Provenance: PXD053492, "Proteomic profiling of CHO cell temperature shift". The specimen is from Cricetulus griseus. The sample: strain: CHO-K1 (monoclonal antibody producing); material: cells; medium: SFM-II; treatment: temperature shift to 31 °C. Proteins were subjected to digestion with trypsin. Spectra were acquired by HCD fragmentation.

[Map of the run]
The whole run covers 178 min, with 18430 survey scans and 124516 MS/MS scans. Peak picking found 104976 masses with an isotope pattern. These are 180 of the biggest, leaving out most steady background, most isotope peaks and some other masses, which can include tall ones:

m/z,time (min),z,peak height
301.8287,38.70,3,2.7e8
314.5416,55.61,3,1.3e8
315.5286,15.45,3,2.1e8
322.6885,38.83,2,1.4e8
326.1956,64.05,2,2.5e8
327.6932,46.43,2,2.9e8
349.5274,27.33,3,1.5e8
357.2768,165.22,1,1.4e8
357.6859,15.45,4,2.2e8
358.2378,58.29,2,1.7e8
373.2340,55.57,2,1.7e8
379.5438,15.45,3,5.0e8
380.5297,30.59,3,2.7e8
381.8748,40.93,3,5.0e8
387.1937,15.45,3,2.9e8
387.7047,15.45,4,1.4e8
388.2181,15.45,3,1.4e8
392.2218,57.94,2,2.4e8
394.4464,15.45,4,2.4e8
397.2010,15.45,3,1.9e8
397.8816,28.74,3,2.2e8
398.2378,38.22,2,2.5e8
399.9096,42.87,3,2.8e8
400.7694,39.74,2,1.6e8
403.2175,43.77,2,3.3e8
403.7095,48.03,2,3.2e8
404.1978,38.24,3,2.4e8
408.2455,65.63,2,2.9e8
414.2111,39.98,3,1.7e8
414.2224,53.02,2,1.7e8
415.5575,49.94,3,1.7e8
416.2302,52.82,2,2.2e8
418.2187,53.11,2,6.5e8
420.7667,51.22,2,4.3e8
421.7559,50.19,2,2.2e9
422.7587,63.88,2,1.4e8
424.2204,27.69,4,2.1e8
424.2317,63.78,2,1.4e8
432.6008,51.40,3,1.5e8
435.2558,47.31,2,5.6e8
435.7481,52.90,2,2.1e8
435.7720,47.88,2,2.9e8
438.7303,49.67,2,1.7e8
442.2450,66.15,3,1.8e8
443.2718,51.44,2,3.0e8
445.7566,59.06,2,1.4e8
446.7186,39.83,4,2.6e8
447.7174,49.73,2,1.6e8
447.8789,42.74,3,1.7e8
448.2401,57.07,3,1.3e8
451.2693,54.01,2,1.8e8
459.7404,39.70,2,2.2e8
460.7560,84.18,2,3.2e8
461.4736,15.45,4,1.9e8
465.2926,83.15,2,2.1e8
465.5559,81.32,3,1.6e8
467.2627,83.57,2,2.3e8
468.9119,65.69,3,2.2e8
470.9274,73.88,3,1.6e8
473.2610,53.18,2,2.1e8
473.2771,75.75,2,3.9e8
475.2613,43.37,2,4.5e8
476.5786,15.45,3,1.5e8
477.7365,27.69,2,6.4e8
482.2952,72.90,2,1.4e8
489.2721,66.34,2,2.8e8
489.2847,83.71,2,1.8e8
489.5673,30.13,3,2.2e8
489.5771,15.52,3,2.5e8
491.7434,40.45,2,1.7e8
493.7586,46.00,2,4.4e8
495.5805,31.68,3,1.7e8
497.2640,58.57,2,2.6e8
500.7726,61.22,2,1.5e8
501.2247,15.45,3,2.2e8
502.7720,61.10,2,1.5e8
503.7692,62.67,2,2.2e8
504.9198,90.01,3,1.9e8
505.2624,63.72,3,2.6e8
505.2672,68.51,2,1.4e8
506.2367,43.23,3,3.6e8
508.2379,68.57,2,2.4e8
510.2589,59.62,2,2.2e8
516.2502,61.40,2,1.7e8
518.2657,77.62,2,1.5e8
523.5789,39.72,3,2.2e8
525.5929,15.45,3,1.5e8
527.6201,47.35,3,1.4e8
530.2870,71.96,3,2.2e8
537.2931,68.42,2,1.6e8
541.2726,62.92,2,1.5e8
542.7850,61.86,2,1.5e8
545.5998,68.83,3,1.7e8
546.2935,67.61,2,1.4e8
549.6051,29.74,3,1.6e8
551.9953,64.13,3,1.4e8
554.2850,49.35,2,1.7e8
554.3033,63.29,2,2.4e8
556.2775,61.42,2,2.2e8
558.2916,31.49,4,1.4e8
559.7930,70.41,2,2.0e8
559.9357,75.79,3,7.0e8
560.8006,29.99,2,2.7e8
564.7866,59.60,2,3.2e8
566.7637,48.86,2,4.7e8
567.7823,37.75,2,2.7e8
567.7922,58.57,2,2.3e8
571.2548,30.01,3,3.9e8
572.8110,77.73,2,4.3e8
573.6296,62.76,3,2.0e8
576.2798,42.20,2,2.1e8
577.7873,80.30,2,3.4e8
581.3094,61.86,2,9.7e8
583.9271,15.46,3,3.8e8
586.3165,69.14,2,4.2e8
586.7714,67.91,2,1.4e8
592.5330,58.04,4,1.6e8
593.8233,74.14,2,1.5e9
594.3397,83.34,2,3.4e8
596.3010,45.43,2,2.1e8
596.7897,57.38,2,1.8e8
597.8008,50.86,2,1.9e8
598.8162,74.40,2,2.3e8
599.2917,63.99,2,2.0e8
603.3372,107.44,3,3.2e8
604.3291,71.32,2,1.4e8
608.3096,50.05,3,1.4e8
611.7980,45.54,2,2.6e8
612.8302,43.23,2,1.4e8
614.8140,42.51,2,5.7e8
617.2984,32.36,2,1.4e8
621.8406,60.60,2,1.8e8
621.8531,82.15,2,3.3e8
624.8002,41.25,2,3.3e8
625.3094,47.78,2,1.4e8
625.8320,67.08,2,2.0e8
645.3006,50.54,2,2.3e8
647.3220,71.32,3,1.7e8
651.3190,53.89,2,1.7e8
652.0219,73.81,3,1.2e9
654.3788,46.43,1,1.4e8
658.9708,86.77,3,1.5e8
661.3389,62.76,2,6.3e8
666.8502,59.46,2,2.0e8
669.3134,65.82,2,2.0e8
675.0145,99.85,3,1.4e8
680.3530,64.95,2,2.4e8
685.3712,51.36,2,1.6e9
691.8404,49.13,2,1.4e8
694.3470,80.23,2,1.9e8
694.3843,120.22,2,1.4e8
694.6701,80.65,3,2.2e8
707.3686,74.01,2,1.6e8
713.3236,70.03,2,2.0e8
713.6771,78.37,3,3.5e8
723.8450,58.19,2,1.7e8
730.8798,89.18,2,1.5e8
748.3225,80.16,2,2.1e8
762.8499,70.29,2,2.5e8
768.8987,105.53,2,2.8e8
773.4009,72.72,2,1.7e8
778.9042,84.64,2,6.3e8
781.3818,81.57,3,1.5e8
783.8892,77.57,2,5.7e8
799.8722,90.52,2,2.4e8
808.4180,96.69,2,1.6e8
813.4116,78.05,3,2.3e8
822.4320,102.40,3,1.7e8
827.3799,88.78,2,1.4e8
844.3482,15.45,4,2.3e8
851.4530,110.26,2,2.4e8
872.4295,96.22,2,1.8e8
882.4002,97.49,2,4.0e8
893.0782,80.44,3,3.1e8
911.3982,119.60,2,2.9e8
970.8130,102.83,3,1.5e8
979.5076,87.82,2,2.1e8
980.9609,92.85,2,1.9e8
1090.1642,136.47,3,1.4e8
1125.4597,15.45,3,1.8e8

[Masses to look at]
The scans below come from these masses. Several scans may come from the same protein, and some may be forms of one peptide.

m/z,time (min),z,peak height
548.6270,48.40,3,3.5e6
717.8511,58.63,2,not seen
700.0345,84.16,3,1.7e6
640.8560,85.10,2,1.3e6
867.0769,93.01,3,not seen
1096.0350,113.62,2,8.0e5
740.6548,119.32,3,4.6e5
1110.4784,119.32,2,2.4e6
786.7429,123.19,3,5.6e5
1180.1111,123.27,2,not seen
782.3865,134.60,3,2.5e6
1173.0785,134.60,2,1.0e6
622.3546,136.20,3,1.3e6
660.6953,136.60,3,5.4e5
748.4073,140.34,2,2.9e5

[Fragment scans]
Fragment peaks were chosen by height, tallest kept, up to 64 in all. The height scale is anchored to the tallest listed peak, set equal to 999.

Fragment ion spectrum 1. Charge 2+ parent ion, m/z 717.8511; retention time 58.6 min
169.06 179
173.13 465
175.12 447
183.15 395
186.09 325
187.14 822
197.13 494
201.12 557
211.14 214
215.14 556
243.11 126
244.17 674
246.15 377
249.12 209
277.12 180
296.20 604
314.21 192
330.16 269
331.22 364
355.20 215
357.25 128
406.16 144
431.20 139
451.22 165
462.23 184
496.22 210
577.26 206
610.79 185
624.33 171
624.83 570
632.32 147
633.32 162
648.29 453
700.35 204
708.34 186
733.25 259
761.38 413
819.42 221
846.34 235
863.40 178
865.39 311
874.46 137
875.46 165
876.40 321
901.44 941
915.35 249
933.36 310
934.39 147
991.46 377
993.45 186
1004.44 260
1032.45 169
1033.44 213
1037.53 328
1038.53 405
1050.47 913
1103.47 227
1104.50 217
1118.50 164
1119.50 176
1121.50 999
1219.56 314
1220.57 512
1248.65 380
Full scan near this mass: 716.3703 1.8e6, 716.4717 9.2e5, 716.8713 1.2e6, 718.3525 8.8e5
Proposed peptide: ITVAGQNC(cam)AFEPK
Reliability: firm
Protein: Plexin-B2 (Plxnb2, A0A8C2MRK5)
Fragment matches: 244.17 [y2]; 865.39 [y7]; 993.45 [y8]; 1050.47 [y9]; 1121.50 [y10]; 1220.57 [y11]; 610.79 [y11++]; 215.14 [b2]; 314.21 [b3]; 355.20 [y3-H2O]; 1032.45 [y9-H2O]; 1033.44 [y9-NH3]; 197.13 [b2-H2O]; 296.20 [b3-H2O]; 187.14 [a2]

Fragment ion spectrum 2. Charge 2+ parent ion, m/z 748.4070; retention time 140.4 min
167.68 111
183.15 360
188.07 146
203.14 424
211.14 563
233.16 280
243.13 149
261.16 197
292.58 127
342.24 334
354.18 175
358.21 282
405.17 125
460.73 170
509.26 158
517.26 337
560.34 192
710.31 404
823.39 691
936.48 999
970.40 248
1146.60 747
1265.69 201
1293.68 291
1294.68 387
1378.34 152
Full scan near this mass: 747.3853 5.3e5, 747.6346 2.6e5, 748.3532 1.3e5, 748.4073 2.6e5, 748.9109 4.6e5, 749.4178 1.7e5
Proposed peptide: DNTIEHLLPLFLA
Reliability: firm
Protein: Serine/threonine-protein phosphatase 2A 65 kDa regulatory subunit A alpha isoform isoform X2 (Ppp2r1a, A0A3L7IA09)
Fragment matches: 203.14 [y2]; 560.34 [y5]; 710.31 [b6]; 823.39 [b7]; 936.48 [b8]; 517.26 [b9++]; 1146.60 [b10]; 1293.68 [b11]; 1265.69 [a11]; 183.15 [internal LP-CO]; 211.14 [internal LP]; 233.16 [internal LF-CO]; 243.13 [internal IE]; 261.16 [internal LF]; 358.21 [internal PLF]; 1294.68 [b11 iso1]

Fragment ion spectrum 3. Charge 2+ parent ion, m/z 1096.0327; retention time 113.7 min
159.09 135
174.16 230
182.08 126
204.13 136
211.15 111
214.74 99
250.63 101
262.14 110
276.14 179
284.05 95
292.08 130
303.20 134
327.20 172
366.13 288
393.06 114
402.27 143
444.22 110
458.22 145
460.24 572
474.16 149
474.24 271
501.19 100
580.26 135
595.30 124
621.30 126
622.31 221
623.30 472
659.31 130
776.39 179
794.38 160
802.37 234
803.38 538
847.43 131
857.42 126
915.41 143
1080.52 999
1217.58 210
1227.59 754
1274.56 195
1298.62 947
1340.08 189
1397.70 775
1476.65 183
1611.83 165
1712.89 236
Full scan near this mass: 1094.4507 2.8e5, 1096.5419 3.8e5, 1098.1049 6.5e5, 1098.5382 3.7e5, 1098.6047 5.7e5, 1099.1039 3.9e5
Proposed peptide: YSDLTTLVAFPSSSVYPTKD
Reliability: firm
Protein: DNA replication licensing factor MCM3 (Mcm3, A0A8C2LRD7)
Fragment matches: 262.14 [y2]; 460.24 [y4]; 623.30 [y5]; 1080.52 [y10]; 1227.59 [y11]; 1298.62 [y12]; 1397.70 [y13]; 1611.83 [y15]; 1712.89 [y16]; 366.13 [b3]; 580.26 [b5]; 776.39 [b7-H2O]; 327.20 [internal PTK]

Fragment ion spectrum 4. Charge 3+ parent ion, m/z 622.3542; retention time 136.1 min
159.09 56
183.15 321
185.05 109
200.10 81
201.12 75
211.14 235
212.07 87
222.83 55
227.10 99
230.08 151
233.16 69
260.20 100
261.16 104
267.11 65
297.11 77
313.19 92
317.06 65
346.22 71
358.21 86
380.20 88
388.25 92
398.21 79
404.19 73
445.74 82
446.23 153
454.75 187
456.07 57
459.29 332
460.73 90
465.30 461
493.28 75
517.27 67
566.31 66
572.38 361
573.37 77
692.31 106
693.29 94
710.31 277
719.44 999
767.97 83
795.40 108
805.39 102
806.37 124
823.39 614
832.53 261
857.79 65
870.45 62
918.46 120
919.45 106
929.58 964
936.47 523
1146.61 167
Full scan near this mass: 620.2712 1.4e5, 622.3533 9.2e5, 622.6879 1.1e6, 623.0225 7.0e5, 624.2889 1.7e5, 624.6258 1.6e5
Against scan 2, this peptide measures about 369.24 Da heavier. Shared peaks include that scan's b6, b7, b8, b9++ and b10. Shifted by that mass: scan 2's y2 to 572.38 (y5 here), y5 to 929.58 (y8 here).
Proposed peptide: DNTIEHLLPLFLAQLK
Reliability: firm
Protein: Serine/threonine-protein phosphatase 2A 65 kDa regulatory subunit A alpha isoform isoform X2 (Ppp2r1a, A0A3L7IA09)
Fragment matches: 260.20 [y2]; 388.25 [y3]; 459.29 [y4]; 572.38 [y5]; 719.44 [y6]; 832.53 [y7]; 929.58 [y8]; 465.30 [y8++]; 767.97 [y13++]; 230.08 [b2]; 710.31 [b6]; 823.39 [b7]; 936.47 [b8]; 517.27 [b9++]; 1146.61 [b10]; 212.07 [b2-H2O]; 692.31 [b6-H2O]; 693.29 [b6-NH3]; 805.39 [b7-H2O]; 806.37 [b7-NH3]; 918.46 [b8-H2O]; 919.45 [b8-NH3]; 795.40 [a7]; 183.15 [internal LP-CO]; 200.10 [internal AQ]; 211.14 [internal LP]; 233.16 [internal LF-CO]; 261.16 [internal LF]; 267.11 [internal EH]; 313.19 [internal LAQ]; 358.21 [internal PLF]

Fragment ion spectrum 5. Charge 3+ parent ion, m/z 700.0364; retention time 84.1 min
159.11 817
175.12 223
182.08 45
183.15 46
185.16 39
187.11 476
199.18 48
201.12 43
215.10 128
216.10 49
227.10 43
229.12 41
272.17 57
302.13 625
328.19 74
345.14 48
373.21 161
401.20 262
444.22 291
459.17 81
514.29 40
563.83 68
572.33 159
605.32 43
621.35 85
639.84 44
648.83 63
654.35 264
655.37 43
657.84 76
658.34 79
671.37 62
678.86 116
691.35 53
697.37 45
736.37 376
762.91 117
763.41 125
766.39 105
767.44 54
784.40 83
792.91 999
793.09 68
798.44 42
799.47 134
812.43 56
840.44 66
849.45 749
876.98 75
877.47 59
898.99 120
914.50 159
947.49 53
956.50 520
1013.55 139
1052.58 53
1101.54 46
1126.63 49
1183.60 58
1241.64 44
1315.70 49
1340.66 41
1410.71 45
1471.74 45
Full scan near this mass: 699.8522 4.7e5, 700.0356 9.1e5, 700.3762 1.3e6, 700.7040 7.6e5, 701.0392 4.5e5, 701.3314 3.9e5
Proposed peptide: SVDVILDDDLVDKVKPGDR
Reliability: firm
Protein: DNA replication licensing factor MCM3 (Mcm3, A0A8C2LRD7)
Fragment matches: 175.12 [y1]; 444.22 [y4]; 671.37 [y6]; 799.47 [y7]; 914.50 [y8]; 563.83 [y10++]; 621.35 [y11++]; 678.86 [y12++]; 1471.74 [y13]; 736.37 [y13++]; 792.91 [y14++]; 849.45 [y15++]; 898.99 [y16++]; 956.50 [y17++]; 187.11 [b2]; 302.13 [b3]; 401.20 [b4]; 514.29 [b5]; 654.35 [y6-NH3]; 784.40 [y14-NH3++]; 840.44 [y15-H2O++]; 947.49 [y17-H2O++]; 1410.71 [b13-NH3]; 159.11 [a2]; 373.21 [a4]; 201.12 [internal LD-CO]; 215.10 [internal VD]; 229.12 [internal LD]; 328.19 [internal DVI]; 459.17 [internal LDDD]

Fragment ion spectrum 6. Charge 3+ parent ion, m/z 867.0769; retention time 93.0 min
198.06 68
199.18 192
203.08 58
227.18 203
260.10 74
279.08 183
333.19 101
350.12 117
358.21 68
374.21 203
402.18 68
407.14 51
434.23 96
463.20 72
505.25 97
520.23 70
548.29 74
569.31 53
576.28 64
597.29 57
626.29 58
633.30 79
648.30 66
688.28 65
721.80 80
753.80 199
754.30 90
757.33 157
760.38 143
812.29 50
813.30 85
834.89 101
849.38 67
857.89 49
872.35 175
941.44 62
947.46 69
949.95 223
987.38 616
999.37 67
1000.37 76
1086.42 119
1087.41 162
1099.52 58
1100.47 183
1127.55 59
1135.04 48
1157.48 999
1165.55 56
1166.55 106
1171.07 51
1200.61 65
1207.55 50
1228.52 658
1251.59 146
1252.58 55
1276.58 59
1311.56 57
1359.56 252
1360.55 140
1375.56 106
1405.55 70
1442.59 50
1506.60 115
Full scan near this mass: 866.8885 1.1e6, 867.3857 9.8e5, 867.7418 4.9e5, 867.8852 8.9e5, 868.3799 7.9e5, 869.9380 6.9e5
Proposed peptide: AGMAAIADPHGQLDPNTMYQELQK
Reliability: tentative
Protein: long-chain-fatty-acid--CoA ligase (H671_1g2648, A0A061IIX3), if the peptide is right
Fragment matches: 1251.59 [y10]; 626.29 [y10++]; 949.95 [y16++]; 1099.52 [y19++]; 1135.04 [y20++]; 260.10 [b3]; 402.18 [b5]; 941.44 [y16-NH3++]
Apparently also in the isolation window: LLM(ox)MAGIDDC(cam)YTSAR [z=2] - 227.18 [b2]; 374.21 [b3]; 434.23 [y4]; 505.25 [b4]; 576.28 [b5]; 597.29 [y5]; 633.30 [b6]; 757.33 [y6]; 872.35 [y7]; 987.38 [y8]; 1100.47 [y9]; 1157.48 [y10]; 1228.52 [y11]; 1359.56 [y12]

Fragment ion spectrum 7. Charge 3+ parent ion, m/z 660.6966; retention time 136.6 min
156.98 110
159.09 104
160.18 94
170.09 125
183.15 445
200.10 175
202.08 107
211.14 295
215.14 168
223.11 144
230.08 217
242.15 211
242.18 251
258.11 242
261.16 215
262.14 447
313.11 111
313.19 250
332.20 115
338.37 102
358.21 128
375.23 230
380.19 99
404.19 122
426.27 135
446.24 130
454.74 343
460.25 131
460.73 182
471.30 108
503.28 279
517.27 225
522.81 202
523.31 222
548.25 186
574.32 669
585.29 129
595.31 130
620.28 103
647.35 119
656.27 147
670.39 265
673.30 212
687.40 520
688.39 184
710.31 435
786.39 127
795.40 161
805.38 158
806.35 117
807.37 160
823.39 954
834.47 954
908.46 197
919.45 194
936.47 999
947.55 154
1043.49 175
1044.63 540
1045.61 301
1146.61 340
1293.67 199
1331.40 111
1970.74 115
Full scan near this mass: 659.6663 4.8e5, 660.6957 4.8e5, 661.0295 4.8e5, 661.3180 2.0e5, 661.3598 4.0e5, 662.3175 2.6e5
Against scan 4, the neutral mass is about 115.03 Da heavier. Recurring here: scan 4's b2, b6, b7, b8, b9++ and b10. Shifted by that mass: that scan's y2 to 375.23 (y3 here), y3 to 503.28 (y4 here), y4 to 574.32 (y5 here), y5 to 687.40 (y6 here), y6 to 834.47 (y7 here).
Proposed peptide: DNTIEHLLPLFLAQLKD
Reliability: firm
Protein: Serine/threonine-protein phosphatase 2A 65 kDa regulatory subunit A alpha isoform isoform X2 (Ppp2r1a, A0A3L7IA09)
Fragment matches: 262.14 [y2]; 375.23 [y3]; 503.28 [y4]; 574.32 [y5]; 687.40 [y6]; 834.47 [y7]; 947.55 [y8]; 522.81 [y9++]; 230.08 [b2]; 710.31 [b6]; 823.39 [b7]; 936.47 [b8]; 517.27 [b9++]; 1146.61 [b10]; 1293.67 [b11]; 647.35 [b11++]; 313.11 [b3-H2O]; 805.38 [b7-H2O]; 806.35 [b7-NH3]; 919.45 [b8-NH3]; 202.08 [a2]; 795.40 [a7]; 183.15 [internal LP-CO]; 200.10 [internal AQ]; 211.14 [internal LP]; 215.14 [internal TI]; 242.15 [internal QL]; 242.18 [internal LK]; 261.16 [internal LF]; 313.19 [internal LAQ]; 332.20 [internal FLA]; 358.21 [internal PLF]; 380.19 [internal IEH]; 426.27 [internal LAQL]; 471.30 [internal LPLF]; 670.39 [internal PLFLAQ]; 523.31 [y9++ iso1]

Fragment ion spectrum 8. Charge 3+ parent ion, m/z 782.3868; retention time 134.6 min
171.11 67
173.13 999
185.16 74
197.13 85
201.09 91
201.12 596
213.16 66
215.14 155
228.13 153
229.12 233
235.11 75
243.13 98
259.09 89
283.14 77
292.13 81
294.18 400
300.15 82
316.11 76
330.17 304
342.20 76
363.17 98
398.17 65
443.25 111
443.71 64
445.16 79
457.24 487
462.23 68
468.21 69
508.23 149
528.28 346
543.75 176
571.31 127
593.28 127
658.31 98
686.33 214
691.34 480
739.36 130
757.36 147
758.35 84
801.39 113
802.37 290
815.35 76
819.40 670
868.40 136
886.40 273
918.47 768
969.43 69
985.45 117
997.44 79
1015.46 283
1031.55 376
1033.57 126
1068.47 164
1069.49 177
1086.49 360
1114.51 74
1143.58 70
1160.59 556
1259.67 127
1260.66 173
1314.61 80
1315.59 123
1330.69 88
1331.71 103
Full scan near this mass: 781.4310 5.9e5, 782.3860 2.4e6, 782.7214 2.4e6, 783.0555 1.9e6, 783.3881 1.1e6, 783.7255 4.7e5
Proposed peptide: TVELQDAEEAVELVQYAYFK
Reliability: firm
Protein: DNA replication licensing factor MCM3 (Mcm3, A0A8C2LRD7)
Fragment matches: 294.18 [y2]; 457.24 [y3]; 528.28 [y4]; 691.34 [y5]; 819.40 [y6]; 918.47 [y7]; 1031.55 [y8]; 1160.59 [y9]; 1259.67 [y10]; 1330.69 [y11]; 201.12 [b2]; 330.17 [b3]; 443.25 [b4]; 571.31 [b5]; 686.33 [b6]; 757.36 [b7]; 886.40 [b8]; 1015.46 [b9]; 1086.49 [b10]; 1314.61 [b12]; 802.37 [y6-NH3]; 1143.58 [y9-NH3]; 739.36 [b7-H2O]; 868.40 [b8-H2O]; 997.44 [b9-H2O]; 1068.47 [b10-H2O]; 173.13 [a2]; 171.11 [internal AV]; 185.16 [internal LV-CO]; 201.09 [internal AE]; 213.16 [internal LV]; 215.14 [internal EL-CO]; 228.13 [internal VQ]; 229.12 [internal VE]; 235.11 [internal YA]; 243.13 [internal EL]; 259.09 [internal EE]; 292.13 [internal QY]; 300.15 [internal EAV]; 316.11 [internal DAE]; 342.20 [internal VEL]; 363.17 [internal QYA]; 398.17 [internal YAY]; 445.16 [internal DAEE]; 462.23 [internal VQYA]; 1260.66 [y10 iso1]

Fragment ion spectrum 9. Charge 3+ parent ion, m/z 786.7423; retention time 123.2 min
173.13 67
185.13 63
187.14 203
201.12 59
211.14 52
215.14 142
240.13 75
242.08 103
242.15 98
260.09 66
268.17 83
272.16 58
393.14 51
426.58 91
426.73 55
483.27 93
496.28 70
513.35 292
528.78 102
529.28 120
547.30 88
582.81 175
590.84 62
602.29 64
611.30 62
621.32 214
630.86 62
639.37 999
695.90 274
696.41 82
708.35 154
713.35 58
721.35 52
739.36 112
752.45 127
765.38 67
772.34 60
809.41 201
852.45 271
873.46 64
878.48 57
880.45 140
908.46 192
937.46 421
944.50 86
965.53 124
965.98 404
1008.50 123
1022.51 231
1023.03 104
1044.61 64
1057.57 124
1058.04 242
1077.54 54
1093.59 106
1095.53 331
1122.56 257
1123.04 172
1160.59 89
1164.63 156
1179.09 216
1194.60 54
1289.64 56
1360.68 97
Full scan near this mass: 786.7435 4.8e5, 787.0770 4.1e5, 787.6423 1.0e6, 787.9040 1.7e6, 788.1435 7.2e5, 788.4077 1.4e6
Proposed peptide: GPLLDDGALLQAVSAGATSPEFTK
Reliability: firm
Protein: Protein FAM98A isoform X2 (Fam98a, A0A9J7GFW7)
Fragment matches: 621.32 [y5]; 708.35 [y6]; 809.41 [y7]; 880.45 [y8]; 937.46 [y9]; 1008.50 [y10]; 1095.53 [y11]; 1194.60 [y12]; 268.17 [b3]; 496.28 [b5]; 611.30 [b6]; 739.36 [b8]; 852.45 [b9]; 965.53 [b10]; 1093.59 [b11]; 1164.63 [b12]; 721.35 [b8-H2O]; 242.15 [internal GAL]

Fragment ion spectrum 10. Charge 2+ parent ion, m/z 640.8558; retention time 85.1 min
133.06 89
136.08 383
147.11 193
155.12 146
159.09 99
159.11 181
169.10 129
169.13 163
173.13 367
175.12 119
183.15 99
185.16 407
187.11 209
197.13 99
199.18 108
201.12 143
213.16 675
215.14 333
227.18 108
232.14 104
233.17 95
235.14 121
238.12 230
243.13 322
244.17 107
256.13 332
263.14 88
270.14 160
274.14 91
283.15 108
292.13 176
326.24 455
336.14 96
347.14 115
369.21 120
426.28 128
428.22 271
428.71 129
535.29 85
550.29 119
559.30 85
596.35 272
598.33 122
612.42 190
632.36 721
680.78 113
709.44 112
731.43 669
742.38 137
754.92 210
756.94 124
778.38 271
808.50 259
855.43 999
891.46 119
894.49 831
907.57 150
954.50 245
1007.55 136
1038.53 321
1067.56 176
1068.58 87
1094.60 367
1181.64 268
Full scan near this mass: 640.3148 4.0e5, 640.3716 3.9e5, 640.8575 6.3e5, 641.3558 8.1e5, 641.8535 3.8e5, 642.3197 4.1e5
Proposed peptide: VSSLYVGSDLLK
Reliability: firm
Protein: Plexin-B2 (Plxnb2, A0A8C2MRK5)
Fragment matches: 147.11 [y1]; 632.36 [y6]; 731.43 [y7]; 894.49 [y8]; 1094.60 [y10]; 1181.64 [y11]; 187.11 [b2]; 274.14 [b3]; 550.29 [b5]; 169.10 [b2-H2O]; 256.13 [b3-H2O]; 369.21 [b4-H2O]; 159.11 [a2]; 136.08 [Y immonium]

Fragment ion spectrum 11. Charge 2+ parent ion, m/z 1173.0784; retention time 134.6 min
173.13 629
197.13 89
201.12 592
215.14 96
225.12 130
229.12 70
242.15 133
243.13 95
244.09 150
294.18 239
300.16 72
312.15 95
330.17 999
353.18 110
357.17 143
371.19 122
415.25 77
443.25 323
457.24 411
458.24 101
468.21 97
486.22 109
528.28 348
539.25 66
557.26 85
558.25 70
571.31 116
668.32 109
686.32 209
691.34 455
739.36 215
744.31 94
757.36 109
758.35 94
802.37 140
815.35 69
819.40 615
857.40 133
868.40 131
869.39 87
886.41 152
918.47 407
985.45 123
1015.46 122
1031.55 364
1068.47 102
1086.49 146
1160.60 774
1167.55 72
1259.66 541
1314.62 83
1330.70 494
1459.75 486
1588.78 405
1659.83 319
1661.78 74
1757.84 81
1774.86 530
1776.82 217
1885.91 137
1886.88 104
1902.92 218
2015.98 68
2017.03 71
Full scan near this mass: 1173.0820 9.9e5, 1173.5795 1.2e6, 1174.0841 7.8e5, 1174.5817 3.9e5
Same neutral mass as scan 8, at another charge and at about the same time. Recurring here: scan 8's y4, y5, y6, y7, y8, y9, y10 and y11.
Proposed peptide: TVELQDAEEAVELVQYAYFK
Reliability: firm
Protein: DNA replication licensing factor MCM3 (Mcm3, A0A8C2LRD7)
Fragment matches: 294.18 [y2]; 457.24 [y3]; 528.28 [y4]; 691.34 [y5]; 819.40 [y6]; 918.47 [y7]; 1031.55 [y8]; 1160.60 [y9]; 1259.66 [y10]; 1330.70 [y11]; 1459.75 [y12]; 1588.78 [y13]; 1659.83 [y14]; 1774.86 [y15]; 1902.92 [y16]; 2015.98 [y17]; 201.12 [b2]; 330.17 [b3]; 443.25 [b4]; 571.31 [b5]; 686.32 [b6]; 757.36 [b7]; 886.41 [b8]; 1015.46 [b9]; 1086.49 [b10]; 1314.62 [b12]; 802.37 [y6-NH3]; 1757.84 [y15-NH3]; 1885.91 [y16-NH3]; 312.15 [b3-H2O]; 668.32 [b6-H2O]; 739.36 [b7-H2O]; 868.40 [b8-H2O]; 869.39 [b8-NH3]; 1068.47 [b10-H2O]; 1167.55 [b11-H2O]; 173.13 [a2]; 415.25 [a4]; 215.14 [internal EL-CO]; 225.12 [internal EL-H2O]; 229.12 [internal VE]; 242.15 [internal LQ]; 243.13 [internal EL]; 244.09 [internal QD]; 300.16 [internal EAV]; 353.18 [internal ELQ-H2O]; 357.17 [internal LQD]; 371.19 [internal ELQ]; 486.22 [internal ELQD]

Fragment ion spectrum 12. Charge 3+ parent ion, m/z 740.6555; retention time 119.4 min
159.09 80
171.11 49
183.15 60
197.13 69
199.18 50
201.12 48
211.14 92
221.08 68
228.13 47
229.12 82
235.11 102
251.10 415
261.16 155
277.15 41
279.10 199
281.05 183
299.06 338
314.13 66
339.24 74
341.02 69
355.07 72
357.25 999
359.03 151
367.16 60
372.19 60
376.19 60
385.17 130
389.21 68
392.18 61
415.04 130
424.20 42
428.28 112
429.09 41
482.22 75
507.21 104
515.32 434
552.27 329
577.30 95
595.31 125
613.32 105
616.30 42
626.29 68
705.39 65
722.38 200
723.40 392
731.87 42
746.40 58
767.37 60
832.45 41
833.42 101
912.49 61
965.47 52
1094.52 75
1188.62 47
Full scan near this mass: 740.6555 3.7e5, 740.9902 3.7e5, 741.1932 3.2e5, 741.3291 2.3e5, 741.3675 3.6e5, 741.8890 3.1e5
Proposed peptide: DYLDFLDDEEDQGIYQNK
Reliability: firm
Protein: DNA replication licensing factor MCM3 (Mcm3, A0A8C2LRD7)
Fragment matches: 261.16 [y2]; 389.21 [y3]; 552.27 [y4]; 722.38 [y6]; 965.47 [y8]; 1094.52 [y9]; 279.10 [b2]; 392.18 [b3]; 507.21 [b4]; 767.37 [b6]; 372.19 [y3-NH3]; 833.42 [y7-NH3]; 251.10 [a2]; 376.19 [internal LDF]

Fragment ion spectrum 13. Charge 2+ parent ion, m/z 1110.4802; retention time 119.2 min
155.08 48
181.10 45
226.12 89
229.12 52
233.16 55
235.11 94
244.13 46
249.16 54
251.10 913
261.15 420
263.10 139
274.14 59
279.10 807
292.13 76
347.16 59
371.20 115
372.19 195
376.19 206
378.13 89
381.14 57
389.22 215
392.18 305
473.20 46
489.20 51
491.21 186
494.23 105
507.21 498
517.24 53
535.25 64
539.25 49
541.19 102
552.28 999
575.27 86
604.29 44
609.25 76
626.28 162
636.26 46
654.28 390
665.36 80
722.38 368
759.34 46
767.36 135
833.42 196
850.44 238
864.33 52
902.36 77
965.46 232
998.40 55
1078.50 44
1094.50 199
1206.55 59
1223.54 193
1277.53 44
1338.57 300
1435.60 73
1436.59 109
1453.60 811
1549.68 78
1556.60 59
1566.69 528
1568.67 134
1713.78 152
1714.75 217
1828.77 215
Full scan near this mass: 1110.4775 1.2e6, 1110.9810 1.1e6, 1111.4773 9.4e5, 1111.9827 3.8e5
The same neutral mass as scan 12, in a different charge state and at about the same time. Recurring here: scan 12's b4, b6, y2, y3, y4, y6, y8 and y9.
Proposed peptide: DYLDFLDDEEDQGIYQNK
Reliability: firm
Protein: DNA replication licensing factor MCM3 (Mcm3, A0A8C2LRD7)
Fragment matches: 261.15 [y2]; 389.22 [y3]; 552.28 [y4]; 665.36 [y5]; 722.38 [y6]; 850.44 [y7]; 965.46 [y8]; 1094.50 [y9]; 1223.54 [y10]; 1338.57 [y11]; 1453.60 [y12]; 1566.69 [y13]; 1713.78 [y14]; 1828.77 [y15]; 279.10 [b2]; 392.18 [b3]; 507.21 [b4]; 654.28 [b5]; 767.36 [b6]; 244.13 [y2-NH3]; 371.20 [y3-H2O]; 372.19 [y3-NH3]; 535.25 [y4-NH3]; 833.42 [y7-NH3]; 539.25 [y9-NH3++]; 1435.60 [y12-H2O]; 1436.59 [y12-NH3]; 1549.68 [y13-NH3]; 489.20 [b4-H2O]; 636.26 [b5-H2O]; 251.10 [a2]; 626.28 [a5]; 229.12 [internal LD]; 235.11 [internal DF-CO]; 263.10 [internal DF]; 292.13 [internal YQ]; 376.19 [internal LDF]; 491.21 [internal DFLD]

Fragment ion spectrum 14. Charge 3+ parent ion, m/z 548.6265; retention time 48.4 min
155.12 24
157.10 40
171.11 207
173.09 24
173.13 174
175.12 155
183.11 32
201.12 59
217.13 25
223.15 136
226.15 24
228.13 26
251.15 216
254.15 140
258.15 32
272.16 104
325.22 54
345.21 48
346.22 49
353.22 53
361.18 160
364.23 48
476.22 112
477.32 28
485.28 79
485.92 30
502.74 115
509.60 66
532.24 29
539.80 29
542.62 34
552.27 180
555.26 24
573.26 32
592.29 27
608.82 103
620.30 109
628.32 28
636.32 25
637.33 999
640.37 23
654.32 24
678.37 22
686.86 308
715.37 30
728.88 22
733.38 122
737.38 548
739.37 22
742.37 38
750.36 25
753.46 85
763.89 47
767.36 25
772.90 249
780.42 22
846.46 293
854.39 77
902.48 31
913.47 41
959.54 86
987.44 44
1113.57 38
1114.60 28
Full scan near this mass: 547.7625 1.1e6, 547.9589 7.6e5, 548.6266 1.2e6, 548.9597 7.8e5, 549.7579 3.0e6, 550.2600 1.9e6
Proposed peptide: VATVGLVSSTRPDGER
Reliability: firm
Protein: Plexin-B2 (Plxnb2, A0A8C2MRK5)
Fragment matches: 175.12 [y1]; 361.18 [y3]; 573.26 [y5]; 502.74 [y9++]; 552.27 [y10++]; 608.82 [y11++]; 637.33 [y12++]; 686.86 [y13++]; 737.38 [y14++]; 772.90 [y15++]; 171.11 [b2]; 272.16 [b3]; 987.44 [y9-NH3]; 628.32 [y12-H2O++]; 763.89 [y15-H2O++]; 254.15 [b3-H2O]; 353.22 [b4-H2O]; 542.62 [prec-H2O+++]; 157.10 [internal VG]; 173.09 [internal AT]; 173.13 [internal TV-CO]; 183.11 [internal TV-H2O]; 201.12 [internal TV]; 258.15 [internal TVG]
Apparently also in the isolation window: HLLIGVSSDR [z=2] - 251.15 [b2]; 364.23 [b3]; 477.32 [b4]; 620.30 [y6]; 733.38 [y7]; 846.46 [y8]; 959.54 [y9]

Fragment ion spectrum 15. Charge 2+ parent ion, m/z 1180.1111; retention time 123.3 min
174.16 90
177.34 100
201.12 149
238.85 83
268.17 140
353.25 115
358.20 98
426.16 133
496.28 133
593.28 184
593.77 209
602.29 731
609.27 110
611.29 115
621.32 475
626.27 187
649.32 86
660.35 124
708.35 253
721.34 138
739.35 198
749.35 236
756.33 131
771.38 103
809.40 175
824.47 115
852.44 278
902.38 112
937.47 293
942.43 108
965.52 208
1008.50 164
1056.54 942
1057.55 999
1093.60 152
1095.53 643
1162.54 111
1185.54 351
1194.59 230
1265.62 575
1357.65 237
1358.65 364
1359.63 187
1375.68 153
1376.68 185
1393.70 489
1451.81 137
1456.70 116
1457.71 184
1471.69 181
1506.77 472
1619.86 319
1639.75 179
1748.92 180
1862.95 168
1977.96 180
Proposed peptide: GPLLDDGALLQAVSAGATSPEFTK as its M+1 isotope
Reliability: firm
Protein: Protein FAM98A isoform X2 (Fam98a, A0A9J7GFW7)
Fragment matches: 621.32 [y5]; 708.35 [y6]; 809.40 [y7]; 937.47 [y9]; 1008.50 [y10]; 1095.53 [y11]; 1194.59 [y12]; 1265.62 [y13]; 1393.70 [y14]; 1506.77 [y15]; 1619.86 [y16]; 1862.95 [y19]; 1977.96 [y20]; 268.17 [b3]; 496.28 [b5]; 611.29 [b6]; 739.35 [b8]; 852.44 [b9]; 965.52 [b10]; 1093.60 [b11]; 1375.68 [y14-H2O]; 1376.68 [y14-NH3]; 721.34 [b8-H2O]

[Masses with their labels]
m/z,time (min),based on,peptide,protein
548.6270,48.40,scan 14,VATVGLVSSTRPDGER,Plxnb2
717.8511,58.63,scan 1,ITVAGQNC(cam)AFEPK,Plxnb2
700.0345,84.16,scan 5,SVDVILDDDLVDKVKPGDR,Mcm3
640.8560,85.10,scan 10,VSSLYVGSDLLK,Plxnb2
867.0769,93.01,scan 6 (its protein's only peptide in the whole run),AGMAAIADPHGQLDPNTMYQELQK (uncertain),"long-chain-fatty-acid--CoA ligase (A0A061IIX3), if the peptide is right (rests on one peptide)"
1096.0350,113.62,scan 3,YSDLTTLVAFPSSSVYPTKD,Mcm3
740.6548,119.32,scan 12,DYLDFLDDEEDQGIYQNK,Mcm3
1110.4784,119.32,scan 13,DYLDFLDDEEDQGIYQNK,Mcm3
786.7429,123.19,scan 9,GPLLDDGALLQAVSAGATSPEFTK,Fam98a
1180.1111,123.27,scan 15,GPLLDDGALLQAVSAGATSPEFTK as its M+1 isotope,Fam98a
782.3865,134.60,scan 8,TVELQDAEEAVELVQYAYFK,Mcm3
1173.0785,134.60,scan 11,TVELQDAEEAVELVQYAYFK,Mcm3
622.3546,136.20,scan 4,DNTIEHLLPLFLAQLK,Ppp2r1a
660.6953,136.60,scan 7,DNTIEHLLPLFLAQLKD,Ppp2r1a
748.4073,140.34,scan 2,DNTIEHLLPLFLA,Ppp2r1a

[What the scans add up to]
- Scans 1, 10 and 14: 3 peptides of Plexin-B2 (Plxnb2, A0A8C2MRK5). These scans cover residues 151-166, 699-710 and 841-853 of its 1841 residues.
- Scans 2, 4 and 7: 3 peptides of Serine/threonine-protein phosphatase 2A 65 kDa regulatory subunit A alpha isoform isoform X2 (Ppp2r1a, A0A3L7IA09). These scans cover residues 359-375 of its 589 residues.
- Scans 3, 5, 8, 11, 12 and 13: 4 peptides of DNA replication licensing factor MCM3 (Mcm3, A0A8C2LRD7). These scans cover residues 18-35, 159-178, 216-234 and 636-655 of its 807 residues.